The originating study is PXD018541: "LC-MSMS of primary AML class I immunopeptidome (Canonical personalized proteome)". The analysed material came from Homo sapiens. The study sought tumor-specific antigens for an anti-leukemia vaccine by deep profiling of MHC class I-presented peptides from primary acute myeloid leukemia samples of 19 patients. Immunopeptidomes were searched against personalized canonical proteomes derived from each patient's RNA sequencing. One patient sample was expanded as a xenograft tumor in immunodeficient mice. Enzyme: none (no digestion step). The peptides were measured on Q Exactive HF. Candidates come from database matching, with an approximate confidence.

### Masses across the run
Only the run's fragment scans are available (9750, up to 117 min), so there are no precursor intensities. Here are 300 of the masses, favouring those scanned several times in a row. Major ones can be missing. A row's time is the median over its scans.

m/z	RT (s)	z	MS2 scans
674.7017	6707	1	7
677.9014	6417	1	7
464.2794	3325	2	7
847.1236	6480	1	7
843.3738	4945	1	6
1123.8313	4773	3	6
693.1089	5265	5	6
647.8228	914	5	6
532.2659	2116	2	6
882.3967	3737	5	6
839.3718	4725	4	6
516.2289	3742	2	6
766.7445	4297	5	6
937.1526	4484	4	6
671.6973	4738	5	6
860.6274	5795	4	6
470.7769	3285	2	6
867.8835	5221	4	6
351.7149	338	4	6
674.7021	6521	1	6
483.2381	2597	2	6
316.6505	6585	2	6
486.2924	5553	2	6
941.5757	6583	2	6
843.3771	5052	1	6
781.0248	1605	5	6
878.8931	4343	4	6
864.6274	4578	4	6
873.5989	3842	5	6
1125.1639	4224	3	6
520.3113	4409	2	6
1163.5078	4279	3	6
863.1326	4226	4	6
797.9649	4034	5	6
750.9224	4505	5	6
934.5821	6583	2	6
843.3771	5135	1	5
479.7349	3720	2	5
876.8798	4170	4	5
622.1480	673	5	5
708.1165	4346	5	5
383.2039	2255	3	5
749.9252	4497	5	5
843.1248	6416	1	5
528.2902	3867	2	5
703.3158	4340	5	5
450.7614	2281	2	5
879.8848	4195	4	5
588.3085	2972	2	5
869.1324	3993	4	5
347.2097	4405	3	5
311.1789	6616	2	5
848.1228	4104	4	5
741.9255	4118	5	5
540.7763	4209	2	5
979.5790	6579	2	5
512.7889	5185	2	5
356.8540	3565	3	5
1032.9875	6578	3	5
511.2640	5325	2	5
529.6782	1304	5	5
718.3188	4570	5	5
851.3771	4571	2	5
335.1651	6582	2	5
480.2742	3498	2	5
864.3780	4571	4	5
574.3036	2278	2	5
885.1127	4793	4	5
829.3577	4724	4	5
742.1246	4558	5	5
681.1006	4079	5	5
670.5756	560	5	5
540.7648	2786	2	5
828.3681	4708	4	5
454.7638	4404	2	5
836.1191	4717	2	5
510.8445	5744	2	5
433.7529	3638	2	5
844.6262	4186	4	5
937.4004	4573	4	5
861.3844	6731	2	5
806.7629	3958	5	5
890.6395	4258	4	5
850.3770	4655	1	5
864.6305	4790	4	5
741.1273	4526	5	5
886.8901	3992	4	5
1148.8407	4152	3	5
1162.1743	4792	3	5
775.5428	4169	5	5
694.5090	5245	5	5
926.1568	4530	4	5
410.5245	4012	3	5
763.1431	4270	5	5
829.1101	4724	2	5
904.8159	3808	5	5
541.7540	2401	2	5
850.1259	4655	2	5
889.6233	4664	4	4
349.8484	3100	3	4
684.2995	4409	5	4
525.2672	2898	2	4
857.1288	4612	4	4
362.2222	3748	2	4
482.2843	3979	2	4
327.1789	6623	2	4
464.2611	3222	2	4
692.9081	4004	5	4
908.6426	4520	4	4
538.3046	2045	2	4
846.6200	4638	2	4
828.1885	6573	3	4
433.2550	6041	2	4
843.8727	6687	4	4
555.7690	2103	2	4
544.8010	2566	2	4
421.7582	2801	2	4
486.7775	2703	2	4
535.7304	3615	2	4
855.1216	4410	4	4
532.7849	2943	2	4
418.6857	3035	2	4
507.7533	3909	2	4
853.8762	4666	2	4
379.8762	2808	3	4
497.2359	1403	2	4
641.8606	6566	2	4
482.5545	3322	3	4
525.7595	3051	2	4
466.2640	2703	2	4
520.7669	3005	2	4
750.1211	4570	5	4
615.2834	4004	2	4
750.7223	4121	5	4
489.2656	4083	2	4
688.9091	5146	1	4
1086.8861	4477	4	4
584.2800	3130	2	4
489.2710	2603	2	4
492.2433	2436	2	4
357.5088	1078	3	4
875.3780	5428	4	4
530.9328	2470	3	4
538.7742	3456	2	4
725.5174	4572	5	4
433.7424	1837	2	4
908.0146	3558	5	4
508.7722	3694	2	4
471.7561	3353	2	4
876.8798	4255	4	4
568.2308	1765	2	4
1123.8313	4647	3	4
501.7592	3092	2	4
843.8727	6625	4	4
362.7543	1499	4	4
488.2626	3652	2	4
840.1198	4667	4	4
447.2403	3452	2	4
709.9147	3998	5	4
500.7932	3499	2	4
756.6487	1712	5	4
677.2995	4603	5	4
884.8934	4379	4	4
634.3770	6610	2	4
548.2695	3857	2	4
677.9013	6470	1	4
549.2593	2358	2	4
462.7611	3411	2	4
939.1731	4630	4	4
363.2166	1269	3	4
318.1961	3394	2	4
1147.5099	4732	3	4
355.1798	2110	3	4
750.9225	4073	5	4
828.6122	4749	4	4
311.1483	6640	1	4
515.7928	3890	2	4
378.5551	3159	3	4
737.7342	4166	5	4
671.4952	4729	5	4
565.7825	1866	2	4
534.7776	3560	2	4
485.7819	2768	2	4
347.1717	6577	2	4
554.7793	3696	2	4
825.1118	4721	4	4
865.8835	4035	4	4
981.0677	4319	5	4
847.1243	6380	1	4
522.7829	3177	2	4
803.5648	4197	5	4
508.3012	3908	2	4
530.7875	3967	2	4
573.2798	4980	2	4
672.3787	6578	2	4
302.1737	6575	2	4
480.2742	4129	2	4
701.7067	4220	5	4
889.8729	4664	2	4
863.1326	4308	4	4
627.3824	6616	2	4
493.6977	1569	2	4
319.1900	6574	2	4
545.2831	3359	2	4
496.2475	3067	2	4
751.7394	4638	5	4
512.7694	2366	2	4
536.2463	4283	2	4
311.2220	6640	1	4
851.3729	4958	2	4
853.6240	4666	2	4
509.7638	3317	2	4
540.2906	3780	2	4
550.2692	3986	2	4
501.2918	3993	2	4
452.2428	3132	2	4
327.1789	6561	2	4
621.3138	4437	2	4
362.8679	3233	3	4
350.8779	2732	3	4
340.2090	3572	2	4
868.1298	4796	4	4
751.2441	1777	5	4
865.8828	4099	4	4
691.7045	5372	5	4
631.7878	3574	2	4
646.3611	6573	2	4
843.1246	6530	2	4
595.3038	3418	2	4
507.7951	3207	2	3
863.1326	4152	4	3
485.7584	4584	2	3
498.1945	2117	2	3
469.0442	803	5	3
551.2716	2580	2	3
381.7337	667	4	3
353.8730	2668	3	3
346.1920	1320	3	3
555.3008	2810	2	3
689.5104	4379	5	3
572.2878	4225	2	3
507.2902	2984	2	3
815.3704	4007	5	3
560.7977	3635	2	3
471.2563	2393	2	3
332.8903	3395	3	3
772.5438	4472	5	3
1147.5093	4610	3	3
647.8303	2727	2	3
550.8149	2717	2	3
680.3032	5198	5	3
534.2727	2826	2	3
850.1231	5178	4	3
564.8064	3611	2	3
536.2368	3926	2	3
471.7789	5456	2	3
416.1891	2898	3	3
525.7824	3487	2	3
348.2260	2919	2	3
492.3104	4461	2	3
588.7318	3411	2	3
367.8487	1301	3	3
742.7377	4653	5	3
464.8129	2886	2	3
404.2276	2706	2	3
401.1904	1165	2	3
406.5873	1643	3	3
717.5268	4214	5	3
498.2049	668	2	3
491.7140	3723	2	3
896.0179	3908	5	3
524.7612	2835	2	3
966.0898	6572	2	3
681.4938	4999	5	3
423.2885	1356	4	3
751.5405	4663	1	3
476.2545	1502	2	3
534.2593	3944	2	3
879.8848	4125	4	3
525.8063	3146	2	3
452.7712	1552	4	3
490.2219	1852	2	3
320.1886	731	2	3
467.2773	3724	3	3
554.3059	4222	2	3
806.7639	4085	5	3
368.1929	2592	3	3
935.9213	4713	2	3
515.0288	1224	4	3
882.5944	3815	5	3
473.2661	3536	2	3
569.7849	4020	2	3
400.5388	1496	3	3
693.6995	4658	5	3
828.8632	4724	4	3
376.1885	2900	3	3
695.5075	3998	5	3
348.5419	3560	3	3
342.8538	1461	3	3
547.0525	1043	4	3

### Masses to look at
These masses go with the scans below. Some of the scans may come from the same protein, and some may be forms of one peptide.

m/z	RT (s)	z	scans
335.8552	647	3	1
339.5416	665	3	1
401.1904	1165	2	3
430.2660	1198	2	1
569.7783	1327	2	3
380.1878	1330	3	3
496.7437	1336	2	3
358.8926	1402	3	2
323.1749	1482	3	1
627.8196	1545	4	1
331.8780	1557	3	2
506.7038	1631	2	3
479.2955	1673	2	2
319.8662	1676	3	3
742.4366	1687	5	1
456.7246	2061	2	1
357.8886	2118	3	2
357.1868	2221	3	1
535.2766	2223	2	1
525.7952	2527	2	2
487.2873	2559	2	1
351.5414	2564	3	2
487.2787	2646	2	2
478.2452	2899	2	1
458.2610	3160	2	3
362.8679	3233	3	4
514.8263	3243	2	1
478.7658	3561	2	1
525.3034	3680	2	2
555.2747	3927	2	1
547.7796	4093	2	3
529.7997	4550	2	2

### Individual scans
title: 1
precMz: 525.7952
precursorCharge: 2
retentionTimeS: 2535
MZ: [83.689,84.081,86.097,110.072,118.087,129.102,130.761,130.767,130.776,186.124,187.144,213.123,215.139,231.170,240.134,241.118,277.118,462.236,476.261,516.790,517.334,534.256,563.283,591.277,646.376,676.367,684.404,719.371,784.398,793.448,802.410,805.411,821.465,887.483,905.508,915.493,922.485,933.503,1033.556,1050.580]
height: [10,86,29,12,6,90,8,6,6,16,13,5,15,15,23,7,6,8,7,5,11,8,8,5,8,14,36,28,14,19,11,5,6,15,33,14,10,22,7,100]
What each peak is:
118.087 y1 +V
231.170 y2 +L
517.334 y5 +GKT
646.376 y6 +E
793.448 y7 +F
922.485 y8 +E
534.256 b4
591.277 b5 +G
719.371 b6 +K
933.503 b8 +TL
240.134 b2-H2O
241.118 b2-NH3
802.410 b7-H2O
915.493 b8-H2O
563.283 a5
905.508 a8
516.790 prec-H2O 2+
1050.580 prec
462.236 FEGK internal
84.081 immonium K-NH3
86.097 immonium L/I
Best candidate: KEFEGKTLV
Probability correct: 99%
Protein: Heat shock protein HSP 90-alpha (HSP90AA1, P07900) (or a close relative)

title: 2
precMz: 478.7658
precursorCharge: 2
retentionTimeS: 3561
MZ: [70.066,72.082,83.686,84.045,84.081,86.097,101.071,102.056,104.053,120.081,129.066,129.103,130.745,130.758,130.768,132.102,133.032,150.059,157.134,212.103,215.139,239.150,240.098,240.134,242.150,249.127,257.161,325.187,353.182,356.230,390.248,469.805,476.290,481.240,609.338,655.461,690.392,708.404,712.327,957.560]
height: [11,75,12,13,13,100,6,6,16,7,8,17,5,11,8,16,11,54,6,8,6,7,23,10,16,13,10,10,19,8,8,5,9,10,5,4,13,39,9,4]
What each peak is:
150.059 y1 +M
249.127 y2 +V
476.290 y4 +KV
240.098 b2 +[-17.0265]-QQ
353.182 b3 +I
481.240 b4 +Q
609.338 b5 +K
708.404 b6 +V
690.392 b6-H2O
84.045 a1
212.103 a2
325.187 a3
242.150 QI internal
257.161 QK internal
356.230 QKV internal
72.082 immonium V
84.081 immonium K-NH3
86.097 immonium L/I
101.071 immonium Q
104.053 immonium M
Best candidate: [-17.0265]-QQIQKVVM
Probability correct: 99%
Protein: Eukaryotic initiation factor 4A-I (EIF4A1, P60842)

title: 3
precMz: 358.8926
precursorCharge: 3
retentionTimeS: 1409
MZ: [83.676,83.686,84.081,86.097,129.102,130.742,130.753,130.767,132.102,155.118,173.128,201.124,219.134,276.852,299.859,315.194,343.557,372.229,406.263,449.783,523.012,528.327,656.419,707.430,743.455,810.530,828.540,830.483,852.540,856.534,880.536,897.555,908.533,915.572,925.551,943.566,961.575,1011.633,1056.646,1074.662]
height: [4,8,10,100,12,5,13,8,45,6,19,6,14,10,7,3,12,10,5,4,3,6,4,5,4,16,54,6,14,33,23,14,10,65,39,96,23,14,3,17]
What each peak is:
132.102 y1 +L
219.134 y2 +S
528.327 b4
656.419 b5 +K
743.455 b6 +S
372.229 b6 2+
856.534 b7 +I
943.566 b8 +S
201.124 y2-H2O
925.551 b8-H2O
828.540 a7
915.572 a8
1074.662 prec
84.081 immonium K-NH3
86.097 immonium L/I
Best candidate: DRKKKSISL
Probability correct: 99%
Protein: Src-like-adapter (SLA, Q13239)

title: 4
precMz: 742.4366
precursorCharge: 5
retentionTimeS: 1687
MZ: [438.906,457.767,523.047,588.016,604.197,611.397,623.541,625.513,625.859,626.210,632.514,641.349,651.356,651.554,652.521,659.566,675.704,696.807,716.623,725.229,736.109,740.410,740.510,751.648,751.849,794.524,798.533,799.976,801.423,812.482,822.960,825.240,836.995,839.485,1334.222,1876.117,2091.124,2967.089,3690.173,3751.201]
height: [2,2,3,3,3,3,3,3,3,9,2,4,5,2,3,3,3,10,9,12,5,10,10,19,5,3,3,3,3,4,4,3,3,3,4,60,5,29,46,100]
What each peak is: none
Best candidate: unassigned

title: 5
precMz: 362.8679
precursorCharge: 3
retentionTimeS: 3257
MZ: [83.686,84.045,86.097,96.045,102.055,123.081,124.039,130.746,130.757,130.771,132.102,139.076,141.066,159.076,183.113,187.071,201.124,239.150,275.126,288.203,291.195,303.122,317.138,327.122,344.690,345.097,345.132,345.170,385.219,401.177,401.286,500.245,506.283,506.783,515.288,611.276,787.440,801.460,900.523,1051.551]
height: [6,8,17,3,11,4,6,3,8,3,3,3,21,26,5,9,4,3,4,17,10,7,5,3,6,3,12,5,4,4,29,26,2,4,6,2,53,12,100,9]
What each peak is:
132.102 y1 +L
288.203 y2 +R
401.286 y3 +L
801.460 y6 +RED
900.523 y7 +V
515.288 y8 2+ +E
187.071 b2 +GE
506.283 y8-H2O 2+
159.076 a2
385.219 EVR internal
401.177 RED internal
500.245 VRED internal
84.045 immonium E-H2O
86.097 immonium L/I
102.055 immonium E
Best candidate: GEVREDLRL
Probability correct: 99%
Protein: Eukaryotic translation initiation factor 5A-1 (EIF5A, P63241)

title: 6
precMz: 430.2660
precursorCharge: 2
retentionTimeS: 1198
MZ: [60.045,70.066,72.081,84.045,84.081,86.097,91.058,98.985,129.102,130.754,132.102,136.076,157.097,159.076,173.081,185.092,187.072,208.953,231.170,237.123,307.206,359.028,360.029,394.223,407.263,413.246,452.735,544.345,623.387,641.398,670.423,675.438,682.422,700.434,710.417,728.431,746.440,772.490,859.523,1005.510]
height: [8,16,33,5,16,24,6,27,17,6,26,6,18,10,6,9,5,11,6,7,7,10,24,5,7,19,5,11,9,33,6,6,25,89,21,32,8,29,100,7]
What each peak is:
132.102 y1 +L
231.170 y2 +V
675.438 y6
772.490 y7 +P
185.092 b2 +SP
728.431 b7
710.417 b7-H2O
60.045 a1
157.097 a2
700.434 a7
859.523 prec
641.398 PKKSTV internal
70.066 immonium P
72.081 immonium V
84.081 immonium K-NH3
86.097 immonium L/I
Best candidate: SPKKSTVL
Probability correct: 65%
Competing matches: SPKTKVSL (25%)
Protein: Talin-1 (TLN1, Q9Y490), if the peptide is right

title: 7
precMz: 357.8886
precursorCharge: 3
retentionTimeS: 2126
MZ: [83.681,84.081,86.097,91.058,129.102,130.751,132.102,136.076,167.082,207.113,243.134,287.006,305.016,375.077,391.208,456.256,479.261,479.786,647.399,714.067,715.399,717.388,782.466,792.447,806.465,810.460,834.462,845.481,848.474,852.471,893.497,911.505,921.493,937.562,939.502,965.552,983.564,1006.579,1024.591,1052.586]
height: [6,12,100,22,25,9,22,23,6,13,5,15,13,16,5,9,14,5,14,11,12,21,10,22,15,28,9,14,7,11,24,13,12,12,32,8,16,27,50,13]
What each peak is:
132.102 y1 +L
717.388 y6
845.481 y7 +K
479.786 y8 2+ +L
84.081 immonium K-NH3
86.097 immonium L/I
Best candidate: ILKEQRATL
Probability correct: 99%
Protein: UAP56-interacting factor (FYTTD1, Q96QD9)

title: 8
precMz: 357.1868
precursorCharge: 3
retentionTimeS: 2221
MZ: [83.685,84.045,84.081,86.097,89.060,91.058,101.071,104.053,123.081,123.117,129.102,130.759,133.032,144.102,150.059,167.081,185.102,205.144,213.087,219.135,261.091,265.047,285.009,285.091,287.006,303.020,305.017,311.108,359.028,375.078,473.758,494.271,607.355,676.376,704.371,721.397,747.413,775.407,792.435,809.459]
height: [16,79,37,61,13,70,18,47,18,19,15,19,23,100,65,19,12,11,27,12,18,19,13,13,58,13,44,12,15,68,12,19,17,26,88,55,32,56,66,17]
What each peak is:
150.059 y1 +M
494.271 b4
607.355 b5 +I
721.397 b6 +N
792.435 b7 +A
261.091 y2-NH3
704.371 b6-NH3
775.407 b7-NH3
84.045 immonium Q-NH3
84.081 immonium K-NH3
86.097 immonium L/I
101.071 immonium Q
104.053 immonium M
Best candidate: KLHDINAQM
Probability correct: 99%
Protein: AP-2 complex subunit beta (AP2B1, P63010)

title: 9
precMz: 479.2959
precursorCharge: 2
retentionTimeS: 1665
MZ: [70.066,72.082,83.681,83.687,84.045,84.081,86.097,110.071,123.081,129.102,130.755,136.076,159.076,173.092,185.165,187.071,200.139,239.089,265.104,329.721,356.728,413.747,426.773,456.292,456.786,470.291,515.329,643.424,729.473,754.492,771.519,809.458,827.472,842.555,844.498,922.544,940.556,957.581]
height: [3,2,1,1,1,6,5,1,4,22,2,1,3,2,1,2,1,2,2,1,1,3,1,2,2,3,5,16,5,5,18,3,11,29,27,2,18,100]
What each peak is:
515.329 y4
643.424 y5 +K
771.519 y6 +K
842.555 y7 +A
187.071 b2 +DA
356.728 b6 2+
413.747 b7 2+ +N
754.492 y6-NH3
809.458 b7-NH3
159.076 a2
470.291 prec-H2O 2+
957.581 prec
84.081 immonium K-NH3
86.097 immonium L/I
Best candidate: DAKKRINL
Probability correct: 99%
Protein: Cytoplasmic FMR1-interacting protein 1 (CYFIP1, Q7L576) (or a close relative)

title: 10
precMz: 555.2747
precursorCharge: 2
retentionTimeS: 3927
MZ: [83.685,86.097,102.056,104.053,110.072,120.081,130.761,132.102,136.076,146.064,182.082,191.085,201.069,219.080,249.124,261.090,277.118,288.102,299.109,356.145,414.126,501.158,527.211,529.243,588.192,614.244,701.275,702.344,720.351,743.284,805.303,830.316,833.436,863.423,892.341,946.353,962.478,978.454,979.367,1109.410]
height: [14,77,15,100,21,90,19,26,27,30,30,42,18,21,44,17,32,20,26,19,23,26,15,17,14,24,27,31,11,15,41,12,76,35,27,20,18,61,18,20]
What each peak is:
132.102 y1 +L
720.351 y6
833.436 y7 +I
962.478 y8 +E
277.118 b2 +FE
863.423 b7
978.454 b8 +D
702.344 y6-H2O
249.124 a2
86.097 immonium L/I
102.056 immonium E
120.081 immonium F
Best candidate: FEIRTTDDL
Probability correct: 99%
Protein: Glia maturation factor gamma (GMFG, O60234)

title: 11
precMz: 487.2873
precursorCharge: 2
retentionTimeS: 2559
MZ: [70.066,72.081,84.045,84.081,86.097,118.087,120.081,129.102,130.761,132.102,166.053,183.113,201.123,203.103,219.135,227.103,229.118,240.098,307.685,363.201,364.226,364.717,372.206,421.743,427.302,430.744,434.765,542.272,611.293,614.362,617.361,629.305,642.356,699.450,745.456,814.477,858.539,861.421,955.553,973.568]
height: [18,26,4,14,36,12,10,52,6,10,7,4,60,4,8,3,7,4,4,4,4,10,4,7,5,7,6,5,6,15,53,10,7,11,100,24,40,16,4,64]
What each peak is:
132.102 y1 +L
617.361 y5
745.456 y6 +K
858.539 y7 +L
229.118 b2 +DL
642.356 b5 +KER
372.206 b6 2+ +T
421.743 b7 2+ +V
364.226 y6-H2O 2+
364.717 y6-NH3 2+
363.201 b6-H2O 2+
201.123 a2
614.362 a5
973.568 prec
72.081 immonium V
84.045 immonium E-H2O
84.081 immonium K-NH3
86.097 immonium L/I
Best candidate: DLKERTVL
Probability correct: 99%
Protein: Nuclear receptor corepressor 1 (NCOR1, O75376)

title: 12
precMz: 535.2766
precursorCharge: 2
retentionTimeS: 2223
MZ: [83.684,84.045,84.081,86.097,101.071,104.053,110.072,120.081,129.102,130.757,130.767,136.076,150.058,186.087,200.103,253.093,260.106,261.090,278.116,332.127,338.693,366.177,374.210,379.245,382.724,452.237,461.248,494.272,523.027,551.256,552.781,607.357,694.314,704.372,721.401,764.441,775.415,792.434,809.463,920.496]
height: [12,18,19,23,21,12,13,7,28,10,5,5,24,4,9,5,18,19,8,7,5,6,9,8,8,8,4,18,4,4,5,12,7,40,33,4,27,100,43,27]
The same neutral mass as scan 8, at another charge and at about the same time. Recurring here: that scan's b4, b5, b6, b7 and y1.
What each peak is:
150.058 y1 +M
278.116 y2 +Q
379.245 b3 +KLH
494.272 b4 +D
607.357 b5 +I
721.401 b6 +N
792.434 b7 +A
920.496 b8 +Q
260.106 y2-H2O
261.090 y2-NH3
332.127 y3-NH3
704.372 b6-NH3
775.415 b7-NH3
452.237 b8-NH3 2+
764.441 a7
186.087 NA internal
200.103 AQ internal
253.093 HD internal
366.177 LHD internal
84.045 immonium Q-NH3
84.081 immonium K-NH3
86.097 immonium L/I
101.071 immonium Q
104.053 immonium M
110.072 immonium H
Best candidate: KLHDINAQM
Probability correct: 99%
Protein: AP-2 complex subunit beta (AP2B1, P63010)

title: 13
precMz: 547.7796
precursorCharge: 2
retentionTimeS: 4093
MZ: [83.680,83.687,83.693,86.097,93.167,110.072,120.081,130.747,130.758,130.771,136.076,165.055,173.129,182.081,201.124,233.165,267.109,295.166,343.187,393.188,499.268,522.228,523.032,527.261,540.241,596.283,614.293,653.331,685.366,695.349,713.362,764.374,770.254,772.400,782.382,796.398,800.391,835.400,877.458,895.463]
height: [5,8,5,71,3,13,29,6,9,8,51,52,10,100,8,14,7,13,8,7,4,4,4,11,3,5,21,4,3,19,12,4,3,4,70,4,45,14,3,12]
What each peak is:
182.081 y1 +Y
295.166 y2 +L
527.261 b4
614.293 b5 +S
713.362 b6 +V
800.391 b7 +S
596.283 b5-H2O
695.349 b6-H2O
782.382 b7-H2O
895.463 b8-H2O
233.165 a2
499.268 a4
685.366 a6
772.400 a7
173.129 SL-CO internal
201.124 SL internal
267.109 EH internal
86.097 immonium L/I
110.072 immonium H
120.081 immonium F
136.076 immonium Y
Best candidate: FLEHSVSLY
Probability correct: 99%
Protein: Zinc finger protein Gfi-1b (GFI1B, Q5VTD9)

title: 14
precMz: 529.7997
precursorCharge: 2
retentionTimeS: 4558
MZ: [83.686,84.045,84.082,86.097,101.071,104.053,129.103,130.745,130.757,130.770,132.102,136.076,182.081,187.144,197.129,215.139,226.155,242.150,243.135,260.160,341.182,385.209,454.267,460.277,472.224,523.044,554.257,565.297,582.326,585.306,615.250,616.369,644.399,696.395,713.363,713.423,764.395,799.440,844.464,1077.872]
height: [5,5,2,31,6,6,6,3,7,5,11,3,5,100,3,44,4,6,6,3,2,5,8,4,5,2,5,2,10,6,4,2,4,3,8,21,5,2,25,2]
What each peak is:
132.102 y1 +L
260.160 y2 +Q
616.369 y5 +KDI
713.423 y6 +P
844.464 y7 +M
215.139 b2 +TI
799.440 b7
242.150 y2-H2O
243.135 y2-NH3
696.395 y6-NH3
197.129 b2-H2O
187.144 a2
226.155 PK internal
341.182 PKD internal
454.267 PKDI internal
472.224 MPKD internal
582.326 PKDIQ internal
84.045 immonium Q-NH3
84.082 immonium K-NH3
86.097 immonium L/I
101.071 immonium Q
104.053 immonium M
Best candidate: TIMPKDIQL
Probability correct: 99%
Protein: Histone H3.1t (H3-4, Q16695) (or a close relative)

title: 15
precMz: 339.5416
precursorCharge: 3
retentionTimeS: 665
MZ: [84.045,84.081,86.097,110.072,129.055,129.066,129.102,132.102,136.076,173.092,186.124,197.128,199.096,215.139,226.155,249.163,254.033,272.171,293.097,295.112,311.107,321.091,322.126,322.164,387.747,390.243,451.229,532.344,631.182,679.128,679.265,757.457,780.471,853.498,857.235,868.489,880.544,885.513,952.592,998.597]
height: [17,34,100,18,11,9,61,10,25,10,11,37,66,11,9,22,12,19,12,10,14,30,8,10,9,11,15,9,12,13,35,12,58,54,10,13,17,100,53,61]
What each peak is:
132.102 y1 +L
532.344 y5
387.747 y7 2+ +NK
885.513 b8
757.457 y7-NH3
780.471 b7-H2O
868.489 b8-NH3
215.139 a2
84.045 immonium E-H2O
84.081 immonium K-NH3
86.097 immonium L/I
Best candidate: EINKKGKSL
Probability correct: 90%
Protein: E3 ubiquitin-protein ligase TRIM33 (TRIM33, Q9UPN9)

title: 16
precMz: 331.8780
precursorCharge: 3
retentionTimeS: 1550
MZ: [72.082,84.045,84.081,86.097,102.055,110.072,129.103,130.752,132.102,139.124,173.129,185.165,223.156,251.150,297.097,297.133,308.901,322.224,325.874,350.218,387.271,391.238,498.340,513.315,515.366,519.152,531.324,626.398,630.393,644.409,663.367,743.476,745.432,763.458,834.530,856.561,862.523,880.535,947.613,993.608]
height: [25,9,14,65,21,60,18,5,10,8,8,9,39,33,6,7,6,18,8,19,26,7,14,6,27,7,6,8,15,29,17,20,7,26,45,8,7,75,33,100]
What each peak is:
132.102 y1 +L
387.271 y3 +RV
515.366 y4 +K
644.409 y5 +E
743.476 y6 +V
856.561 y7 +I
251.150 b2 +HI
350.218 b3 +V
763.458 b6 +EKR
862.523 b7 +V
498.340 y4-NH3
626.398 y5-H2O
223.156 a2
322.224 a3
834.530 a7
325.874 prec-H2O 3+
513.315 VEKR internal
72.082 immonium V
84.045 immonium E-H2O
84.081 immonium K-NH3
86.097 immonium L/I
102.055 immonium E
110.072 immonium H
Best candidate: HIVEKRVL
Probability correct: 99%
Protein: Integrator complex subunit 3 (INTS3, Q68E01)

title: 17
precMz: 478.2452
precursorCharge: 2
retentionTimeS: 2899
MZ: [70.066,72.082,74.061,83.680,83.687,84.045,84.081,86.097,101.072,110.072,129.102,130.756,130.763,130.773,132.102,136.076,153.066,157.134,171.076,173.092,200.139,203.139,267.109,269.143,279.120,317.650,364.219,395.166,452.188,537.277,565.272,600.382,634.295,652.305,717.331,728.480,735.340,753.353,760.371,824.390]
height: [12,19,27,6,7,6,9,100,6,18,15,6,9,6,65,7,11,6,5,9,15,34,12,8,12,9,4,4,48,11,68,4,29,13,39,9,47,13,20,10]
What each peak is:
132.102 y1 +L
203.139 y2 +A
267.109 b2 +HE
395.166 b3 +Q
452.188 b4 +G
565.272 b5 +L
652.305 b6 +S
753.353 b7 +T
824.390 b8 +A
634.295 b6-H2O
317.650 b6-H2O 2+
735.340 b7-H2O
537.277 a5
173.092 TA internal
74.061 immonium T
84.045 immonium E-H2O
86.097 immonium L/I
101.072 immonium Q
110.072 immonium H
Best candidate: HEQGLSTAL
Probability correct: 99%
Protein: Splicing factor 45 (RBM17, Q96I25)

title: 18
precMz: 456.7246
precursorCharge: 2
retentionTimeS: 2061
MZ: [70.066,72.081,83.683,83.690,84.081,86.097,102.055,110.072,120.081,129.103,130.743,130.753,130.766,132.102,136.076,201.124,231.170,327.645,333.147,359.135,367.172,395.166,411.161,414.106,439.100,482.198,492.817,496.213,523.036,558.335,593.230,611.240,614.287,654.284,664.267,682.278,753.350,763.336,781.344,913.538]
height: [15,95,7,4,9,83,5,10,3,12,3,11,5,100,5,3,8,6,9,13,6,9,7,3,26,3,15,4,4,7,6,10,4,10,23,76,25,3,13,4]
What each peak is:
132.102 y1 +L
231.170 y2 +V
367.172 b4
482.198 b5 +D
611.240 b6 +E
682.278 b7 +A
781.344 b8 +V
593.230 b6-H2O
664.267 b7-H2O
763.336 b8-H2O
654.284 a7
753.350 a8
72.081 immonium V
86.097 immonium L/I
102.055 immonium E
110.072 immonium H
Best candidate: TAGHDEAVL
Probability correct: 95%
Protein: VPS10 domain-containing receptor SorCS2 (SORCS2, Q96PQ0)

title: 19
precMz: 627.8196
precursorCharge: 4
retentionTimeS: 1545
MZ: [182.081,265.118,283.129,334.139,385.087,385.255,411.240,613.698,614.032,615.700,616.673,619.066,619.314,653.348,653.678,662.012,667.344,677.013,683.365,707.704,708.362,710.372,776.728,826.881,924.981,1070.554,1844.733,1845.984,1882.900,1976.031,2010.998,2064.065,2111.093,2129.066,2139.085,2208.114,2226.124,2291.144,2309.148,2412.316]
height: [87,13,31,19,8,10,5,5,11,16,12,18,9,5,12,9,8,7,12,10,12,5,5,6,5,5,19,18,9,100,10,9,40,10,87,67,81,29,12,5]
What each peak is:
182.081 y1 +Y
283.129 y2 +T
411.240 b7 2+
1976.031 b16
2139.085 b17 +Y
2226.124 b18 +S
265.118 y2-H2O
2208.114 b18-H2O
2309.148 b19-H2O
2111.093 a17
Best candidate: KKGQHNKKFKSKEYDEYSTY
Probability correct: 90%
Protein: Zinc finger CCCH domain-containing protein 6 (ZC3H6, P61129)

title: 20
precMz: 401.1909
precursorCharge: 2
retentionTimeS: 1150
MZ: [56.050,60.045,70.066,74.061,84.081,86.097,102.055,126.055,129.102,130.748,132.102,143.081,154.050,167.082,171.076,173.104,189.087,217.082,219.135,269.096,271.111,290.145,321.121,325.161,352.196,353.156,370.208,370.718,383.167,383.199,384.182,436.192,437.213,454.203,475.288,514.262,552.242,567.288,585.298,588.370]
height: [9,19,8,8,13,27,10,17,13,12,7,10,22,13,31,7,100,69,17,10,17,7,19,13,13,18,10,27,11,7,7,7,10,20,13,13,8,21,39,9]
What each peak is:
132.102 y1 +I
370.208 y3 +HT
514.262 y5 +GS
585.298 y6 +A
217.082 b2 +SE
352.196 y3-H2O
567.288 y6-H2O
60.045 a1
189.087 a2
353.156 AGSH internal
383.167 GSHT internal
74.061 immonium T
86.097 immonium L/I
102.055 immonium E
Best candidate: SEAGSHTI
Probability correct: 50%
Competing matches: SEAGSHTL (50%)
Protein: HLA class I histocompatibility antigen, A alpha chain (HLA-A, P04439) (or a close relative)

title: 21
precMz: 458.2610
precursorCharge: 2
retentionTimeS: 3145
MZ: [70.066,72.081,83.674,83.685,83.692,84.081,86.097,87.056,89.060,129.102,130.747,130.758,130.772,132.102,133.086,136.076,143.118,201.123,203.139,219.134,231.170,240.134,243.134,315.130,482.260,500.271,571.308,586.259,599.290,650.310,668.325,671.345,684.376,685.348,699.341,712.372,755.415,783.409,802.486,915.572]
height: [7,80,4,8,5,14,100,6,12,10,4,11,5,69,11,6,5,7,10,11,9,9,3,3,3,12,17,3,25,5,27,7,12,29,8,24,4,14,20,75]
What each peak is:
132.102 y1 +L
231.170 y2 +V
500.271 b4
571.308 b5 +A
685.348 b6 +N
240.134 b2-H2O
482.260 b4-H2O
668.325 b6-NH3
243.134 EL internal
315.130 EAN internal
72.081 immonium V
84.081 immonium K-NH3
86.097 immonium L/I
87.056 immonium N
Best candidate: KELEANVL
Probability correct: 98%
Protein: Structural maintenance of chromosomes protein 4 (SMC4, Q9NTJ3)

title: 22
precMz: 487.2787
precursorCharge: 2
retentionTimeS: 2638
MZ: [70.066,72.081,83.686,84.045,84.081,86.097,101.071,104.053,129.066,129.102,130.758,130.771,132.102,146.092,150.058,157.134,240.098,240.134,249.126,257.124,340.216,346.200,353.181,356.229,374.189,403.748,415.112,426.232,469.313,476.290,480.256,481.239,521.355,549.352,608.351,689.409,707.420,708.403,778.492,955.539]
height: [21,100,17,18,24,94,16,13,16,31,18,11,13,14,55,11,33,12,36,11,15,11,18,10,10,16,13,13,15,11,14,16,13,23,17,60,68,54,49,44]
Against scan 2, the neutral mass is about 17.03 Da heavier. Shared peaks include that scan's y1, y2 and y4. Shifted by that mass: that scan's b2 to 257.124.
What each peak is:
150.058 y1 +M
249.126 y2 +V
476.290 y4 +KV
257.124 b2 +QQ
240.098 b2-NH3
353.181 b3-NH3
480.256 b4-H2O
481.239 b4-NH3
608.351 b5-H2O
707.420 b6-H2O
708.403 b6-NH3
403.748 b7-H2O 2+
101.071 a1
356.229 QKV internal
469.313 IQKV internal
72.081 immonium V
84.045 immonium Q-NH3
84.081 immonium K-NH3
86.097 immonium L/I
104.053 immonium M
Best candidate: QQIQKVVM
Probability correct: 98%
Protein: Eukaryotic initiation factor 4A-I (EIF4A1, P60842)

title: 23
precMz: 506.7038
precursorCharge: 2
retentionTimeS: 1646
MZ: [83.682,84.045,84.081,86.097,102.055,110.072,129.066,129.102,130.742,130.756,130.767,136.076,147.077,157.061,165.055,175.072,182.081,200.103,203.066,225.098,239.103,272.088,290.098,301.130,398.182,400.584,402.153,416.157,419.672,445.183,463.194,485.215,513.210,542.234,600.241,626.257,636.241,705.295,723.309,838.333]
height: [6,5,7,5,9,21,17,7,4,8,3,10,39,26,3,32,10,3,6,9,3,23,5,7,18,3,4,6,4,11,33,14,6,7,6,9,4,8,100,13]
What each peak is:
182.081 y1 +Y
239.103 y2 +G
463.194 y4 +HS
626.257 y5 +Y
723.309 y6 +P
838.333 y7 +D
419.672 y7 2+
175.072 b2 +SS
290.098 b3 +D
445.183 y4-H2O
705.295 y6-H2O
157.061 b2-H2O
272.088 b3-H2O
147.077 a2
203.066 SD internal
225.098 HS internal
301.130 YH internal
398.182 PYH internal
485.215 PYHS internal
513.210 DPYH internal
542.234 PYHSG internal
110.072 immonium H
136.076 immonium Y
Best candidate: SSDPYHSGY
Probability correct: 99%
Protein: Serrate RNA effector molecule homolog (SRRT, Q9BXP5)

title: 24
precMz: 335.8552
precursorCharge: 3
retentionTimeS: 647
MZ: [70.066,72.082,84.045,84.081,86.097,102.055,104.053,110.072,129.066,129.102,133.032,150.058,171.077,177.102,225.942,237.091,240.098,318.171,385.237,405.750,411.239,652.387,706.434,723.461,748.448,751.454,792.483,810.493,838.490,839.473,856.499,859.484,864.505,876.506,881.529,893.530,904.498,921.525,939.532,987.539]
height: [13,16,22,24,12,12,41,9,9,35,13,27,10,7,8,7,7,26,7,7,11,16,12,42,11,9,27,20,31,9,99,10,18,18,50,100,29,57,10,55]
What each peak is:
150.058 y1 +M
237.091 y2 +S
748.448 y6
876.506 y7 +Q
385.237 b6 2+
856.499 b7 +S
859.484 y7-NH3
240.098 b2-H2O
652.387 b5-H2O
751.454 b6-H2O
838.490 b7-H2O
839.473 b7-NH3
102.055 a1
72.082 immonium V
84.045 immonium E-H2O
84.081 immonium K-NH3
104.053 immonium M
Best candidate: EQKKRVSM
Probability correct: 99%
Protein: Alpha-adducin (ADD1, P35611)

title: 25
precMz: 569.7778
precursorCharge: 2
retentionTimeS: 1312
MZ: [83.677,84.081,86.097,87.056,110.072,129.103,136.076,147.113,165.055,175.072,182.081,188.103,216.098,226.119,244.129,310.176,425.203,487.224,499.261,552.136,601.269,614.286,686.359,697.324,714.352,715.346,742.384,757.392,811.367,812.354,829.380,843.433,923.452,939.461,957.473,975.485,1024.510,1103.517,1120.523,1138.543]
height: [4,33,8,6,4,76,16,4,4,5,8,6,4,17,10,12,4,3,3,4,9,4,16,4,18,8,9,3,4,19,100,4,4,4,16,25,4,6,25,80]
What each peak is:
182.081 y1 +Y
310.176 y2 +K
425.203 y3 +D
923.452 y7
1024.510 y8 +T
216.098 b2 +NT
487.224 b4 +DR
601.269 b5 +N
714.352 b6 +I
829.380 b7 +D
957.473 b8 +K
697.324 b6-NH3
811.367 b7-H2O
812.354 b7-NH3
939.461 b8-H2O
87.056 a1
188.103 a2
686.359 a6
1138.543 prec
244.129 DK internal
499.261 DRNI internal
84.081 immonium K-NH3
86.097 immonium L/I
136.076 immonium Y
Best candidate: NTDRNIDKY
Probability correct: 99%
Protein: Protein TASOR (TASOR, Q9UK61)

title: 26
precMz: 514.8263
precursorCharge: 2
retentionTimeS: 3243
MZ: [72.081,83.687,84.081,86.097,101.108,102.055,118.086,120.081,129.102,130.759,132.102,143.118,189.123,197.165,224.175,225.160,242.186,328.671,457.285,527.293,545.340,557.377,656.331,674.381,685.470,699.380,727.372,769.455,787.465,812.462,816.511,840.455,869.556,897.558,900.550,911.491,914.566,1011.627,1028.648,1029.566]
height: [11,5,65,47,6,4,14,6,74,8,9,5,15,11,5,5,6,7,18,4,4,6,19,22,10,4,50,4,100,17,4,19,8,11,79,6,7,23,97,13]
What each peak is:
132.102 y1 +I
545.340 y5
674.381 y6 +E
787.465 y7 +L
900.550 y8 +L
242.186 b2 +KL
897.558 b8
769.455 y7-H2O
224.175 b2-H2O
225.160 b2-NH3
101.108 a1
869.556 a8
1028.648 prec
72.081 immonium V
84.081 immonium K-NH3
86.097 immonium L/I
102.055 immonium E
Best candidate: KLLERVSAI
Probability correct: 99%
Protein: Negative elongation factor B (NELFB, Q8WX92)
Further peaks fit a co-eluting peptide: REIQEAIAV, 2+, precursor 514.79. Ions: y1 118.086, y2 189.123, b4 527.293, b5 656.331, b6 727.372, b7 840.455, b8 911.491

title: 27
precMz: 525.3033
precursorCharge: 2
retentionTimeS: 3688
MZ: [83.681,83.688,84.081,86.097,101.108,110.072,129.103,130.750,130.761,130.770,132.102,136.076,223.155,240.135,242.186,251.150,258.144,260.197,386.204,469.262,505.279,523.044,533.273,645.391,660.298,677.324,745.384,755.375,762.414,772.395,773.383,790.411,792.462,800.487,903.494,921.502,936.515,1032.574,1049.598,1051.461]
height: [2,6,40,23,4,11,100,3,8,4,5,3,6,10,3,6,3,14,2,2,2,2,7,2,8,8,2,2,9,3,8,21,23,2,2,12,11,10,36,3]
What each peak is:
132.102 y1 +L
260.197 y2 +K
645.391 y6
792.462 y7 +F
921.502 y8 +E
258.144 b2 +KE
677.324 b6
790.411 b7 +I
242.186 y2-H2O
903.494 y8-H2O
240.135 b2-H2O
660.298 b6-NH3
772.395 b7-H2O
773.383 b7-NH3
101.108 a1
762.414 a7
1049.598 prec
386.204 GTNI internal
84.081 immonium K-NH3
86.097 immonium L/I
Best candidate: KEFGTNIKL
Probability correct: 99%
Protein: Endoplasmin (HSP90B1, P14625) (or a close relative)

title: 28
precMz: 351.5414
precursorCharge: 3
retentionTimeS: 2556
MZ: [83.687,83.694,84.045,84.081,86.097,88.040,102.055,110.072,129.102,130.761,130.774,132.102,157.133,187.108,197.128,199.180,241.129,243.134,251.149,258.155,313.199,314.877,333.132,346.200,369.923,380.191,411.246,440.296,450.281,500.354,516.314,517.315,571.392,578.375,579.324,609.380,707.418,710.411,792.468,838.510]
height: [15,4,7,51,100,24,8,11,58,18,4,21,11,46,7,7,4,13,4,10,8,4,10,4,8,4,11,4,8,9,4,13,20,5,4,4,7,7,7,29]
What each peak is:
132.102 y1 +L
710.411 y6
838.510 y7 +K
313.199 y8 3+ +V
792.468 b7
243.134 y2-H2O
380.191 y3-H2O
411.246 y7-NH3 2+
88.040 a1
187.108 a2
251.149 LH internal
450.281 AKLH internal
84.045 immonium E-H2O
84.081 immonium K-NH3
86.097 immonium L/I
102.055 immonium E
110.072 immonium H
Best candidate: DVKAKLHEL
Probability correct: 99%
Protein: Spectrin alpha chain, non-erythrocytic 1 (SPTAN1, Q13813)

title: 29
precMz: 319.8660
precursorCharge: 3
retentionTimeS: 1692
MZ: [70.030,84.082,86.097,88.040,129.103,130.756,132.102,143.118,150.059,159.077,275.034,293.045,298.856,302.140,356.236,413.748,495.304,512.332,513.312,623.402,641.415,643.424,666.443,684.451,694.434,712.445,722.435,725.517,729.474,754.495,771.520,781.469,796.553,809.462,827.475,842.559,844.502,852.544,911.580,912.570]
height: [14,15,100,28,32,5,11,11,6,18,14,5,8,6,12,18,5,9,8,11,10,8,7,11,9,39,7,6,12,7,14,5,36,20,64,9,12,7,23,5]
Same neutral mass as scan 9, in a different charge state and at about the same time. Recurring here: that scan's b7 2+, y5, y6 and y7.
What each peak is:
132.102 y1 +L
643.424 y5
771.520 y6 +K
842.559 y7 +A
712.445 b6
413.748 b7 2+ +N
754.495 y6-NH3
694.434 b6-H2O
809.462 b7-NH3
88.040 a1
159.077 a2
684.451 a6
512.332 KRIN internal
84.082 immonium K-NH3
86.097 immonium L/I
Best candidate: DAKKRINL
Probability correct: 98%
Protein: Cytoplasmic FMR1-interacting protein 1 (CYFIP1, Q7L576) (or a close relative)

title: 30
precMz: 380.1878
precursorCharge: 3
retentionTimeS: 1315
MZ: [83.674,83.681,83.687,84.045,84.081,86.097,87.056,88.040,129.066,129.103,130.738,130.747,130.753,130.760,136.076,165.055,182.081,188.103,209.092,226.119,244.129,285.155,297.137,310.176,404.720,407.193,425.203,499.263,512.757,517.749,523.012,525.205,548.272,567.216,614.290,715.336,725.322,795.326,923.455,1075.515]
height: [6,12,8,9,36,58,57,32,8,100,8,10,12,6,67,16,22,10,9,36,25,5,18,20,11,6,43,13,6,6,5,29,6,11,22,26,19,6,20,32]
The same neutral mass as scan 25, at another charge and at about the same time. The peaks in common include that scan's y1, y2, y3 and y7.
What each peak is:
182.081 y1 +Y
310.176 y2 +K
425.203 y3 +D
404.720 y6 2+ +RNI
923.455 y7 +D
512.757 y8 2+ +T
407.193 y3-H2O
87.056 a1
188.103 a2
499.263 DRNI internal
84.081 immonium K-NH3
86.097 immonium L/I
88.040 immonium D
136.076 immonium Y
Best candidate: NTDRNIDKY
Probability correct: 99%
Protein: Protein TASOR (TASOR, Q9UK61)

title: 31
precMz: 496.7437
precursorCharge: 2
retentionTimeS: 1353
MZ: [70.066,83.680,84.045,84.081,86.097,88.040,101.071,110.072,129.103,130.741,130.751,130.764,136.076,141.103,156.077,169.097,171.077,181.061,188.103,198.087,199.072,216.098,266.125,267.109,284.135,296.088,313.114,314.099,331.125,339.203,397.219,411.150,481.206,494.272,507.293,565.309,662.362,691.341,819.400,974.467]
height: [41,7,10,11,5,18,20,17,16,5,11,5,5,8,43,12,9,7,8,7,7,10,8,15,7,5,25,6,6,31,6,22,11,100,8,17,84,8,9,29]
What each peak is:
156.077 y1 +H
284.135 y2 +Q
397.219 y3 +L
494.272 y4 +P
565.309 y5 +A
662.362 y6 +P
216.098 b2 +QS
331.125 b3 +D
266.125 y2-H2O
267.109 y2-NH3
198.087 b2-H2O
199.072 b2-NH3
313.114 b3-H2O
314.099 b3-NH3
411.150 b4-NH3
481.206 b5-H2O
691.341 b7-H2O
819.400 b8-H2O
101.071 a1
188.103 a2
141.103 PA-CO internal
169.097 PA internal
339.203 PLQ internal
507.293 PAPLQ internal
70.066 immonium P
84.045 immonium Q-NH3
86.097 immonium L/I
88.040 immonium D
110.072 immonium H
Best candidate: QSDPAPLQH
Probability correct: 99%
Protein: Transketolase (TKT, P29401)

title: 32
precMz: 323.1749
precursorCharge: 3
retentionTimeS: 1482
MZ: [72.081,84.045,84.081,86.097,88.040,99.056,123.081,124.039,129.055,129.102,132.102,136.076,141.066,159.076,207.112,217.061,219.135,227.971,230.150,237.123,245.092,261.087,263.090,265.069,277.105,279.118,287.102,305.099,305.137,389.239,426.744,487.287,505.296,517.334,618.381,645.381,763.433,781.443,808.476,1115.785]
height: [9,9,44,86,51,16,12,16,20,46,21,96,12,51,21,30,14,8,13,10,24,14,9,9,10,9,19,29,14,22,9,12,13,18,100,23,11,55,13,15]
What each peak is:
132.102 y1 +L
389.239 y3 +KE
517.334 y4 +K
618.381 y5 +T
781.443 y6 +Y
426.744 y7 2+ +A
763.433 y6-H2O
88.040 a1
159.076 a2
230.150 TK internal
487.287 TKKE internal
84.045 immonium E-H2O
84.081 immonium K-NH3
86.097 immonium L/I
136.076 immonium Y
Best candidate: DAYTKKEL
Probability correct: 99%
Protein: Talin-1 (TLN1, Q9Y490)

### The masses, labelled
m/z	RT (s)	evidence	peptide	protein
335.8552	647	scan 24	EQKKRVSM	ADD1
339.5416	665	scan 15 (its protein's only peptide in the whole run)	EINKKGKSL	TRIM33 (rests on one peptide)
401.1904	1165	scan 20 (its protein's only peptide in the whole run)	SEAGSHTI (I or L uncertain)	HLA-A (or a close relative) (rests on one peptide)
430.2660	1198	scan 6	SPKKSTVL (uncertain)	TLN1, if the peptide is right
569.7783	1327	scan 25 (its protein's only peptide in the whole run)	NTDRNIDKY	TASOR (rests on one peptide)
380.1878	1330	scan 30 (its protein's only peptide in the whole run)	NTDRNIDKY	TASOR (rests on one peptide)
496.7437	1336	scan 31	QSDPAPLQH	TKT
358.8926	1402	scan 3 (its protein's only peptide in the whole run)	DRKKKSISL	SLA (rests on one peptide)
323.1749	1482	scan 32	DAYTKKEL	TLN1
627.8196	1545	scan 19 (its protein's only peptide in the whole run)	KKGQHNKKFKSKEYDEYSTY	ZC3H6 (rests on one peptide)
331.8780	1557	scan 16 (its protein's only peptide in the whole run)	HIVEKRVL	INTS3 (rests on one peptide)
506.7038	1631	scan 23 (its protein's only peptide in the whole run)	SSDPYHSGY	SRRT (rests on one peptide)
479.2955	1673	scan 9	DAKKRINL	CYFIP1 (or a close relative)
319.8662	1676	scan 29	DAKKRINL	CYFIP1 (or a close relative)
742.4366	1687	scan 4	not assigned	-
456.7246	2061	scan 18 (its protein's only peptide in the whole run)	TAGHDEAVL	SORCS2 (rests on one peptide)
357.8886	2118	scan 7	ILKEQRATL	FYTTD1
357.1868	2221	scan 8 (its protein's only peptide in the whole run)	KLHDINAQM	AP2B1 (rests on one peptide)
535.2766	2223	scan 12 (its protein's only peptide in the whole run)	KLHDINAQM	AP2B1 (rests on one peptide)
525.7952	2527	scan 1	KEFEGKTLV	HSP90AA1 (or a close relative)
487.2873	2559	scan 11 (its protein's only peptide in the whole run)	DLKERTVL	NCOR1 (rests on one peptide)
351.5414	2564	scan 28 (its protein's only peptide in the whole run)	DVKAKLHEL	SPTAN1 (rests on one peptide)
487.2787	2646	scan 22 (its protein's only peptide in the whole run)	QQIQKVVM	EIF4A1 (rests on one peptide)
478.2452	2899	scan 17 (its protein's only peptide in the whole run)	HEQGLSTAL	RBM17 (rests on one peptide)
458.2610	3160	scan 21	KELEANVL	SMC4
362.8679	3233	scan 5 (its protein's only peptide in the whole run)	GEVREDLRL	EIF5A (rests on one peptide)
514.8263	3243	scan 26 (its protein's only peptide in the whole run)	KLLERVSAI	NELFB (rests on one peptide)
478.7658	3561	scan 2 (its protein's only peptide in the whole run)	[-17.0265]-QQIQKVVM	EIF4A1 (rests on one peptide)
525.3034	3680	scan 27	KEFGTNIKL	HSP90B1 (or a close relative)
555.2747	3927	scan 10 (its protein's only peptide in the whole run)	FEIRTTDDL	GMFG (rests on one peptide)
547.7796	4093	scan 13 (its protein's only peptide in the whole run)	FLEHSVSLY	GFI1B (rests on one peptide)
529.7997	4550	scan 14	TIMPKDIQL	H3-4 (or a close relative)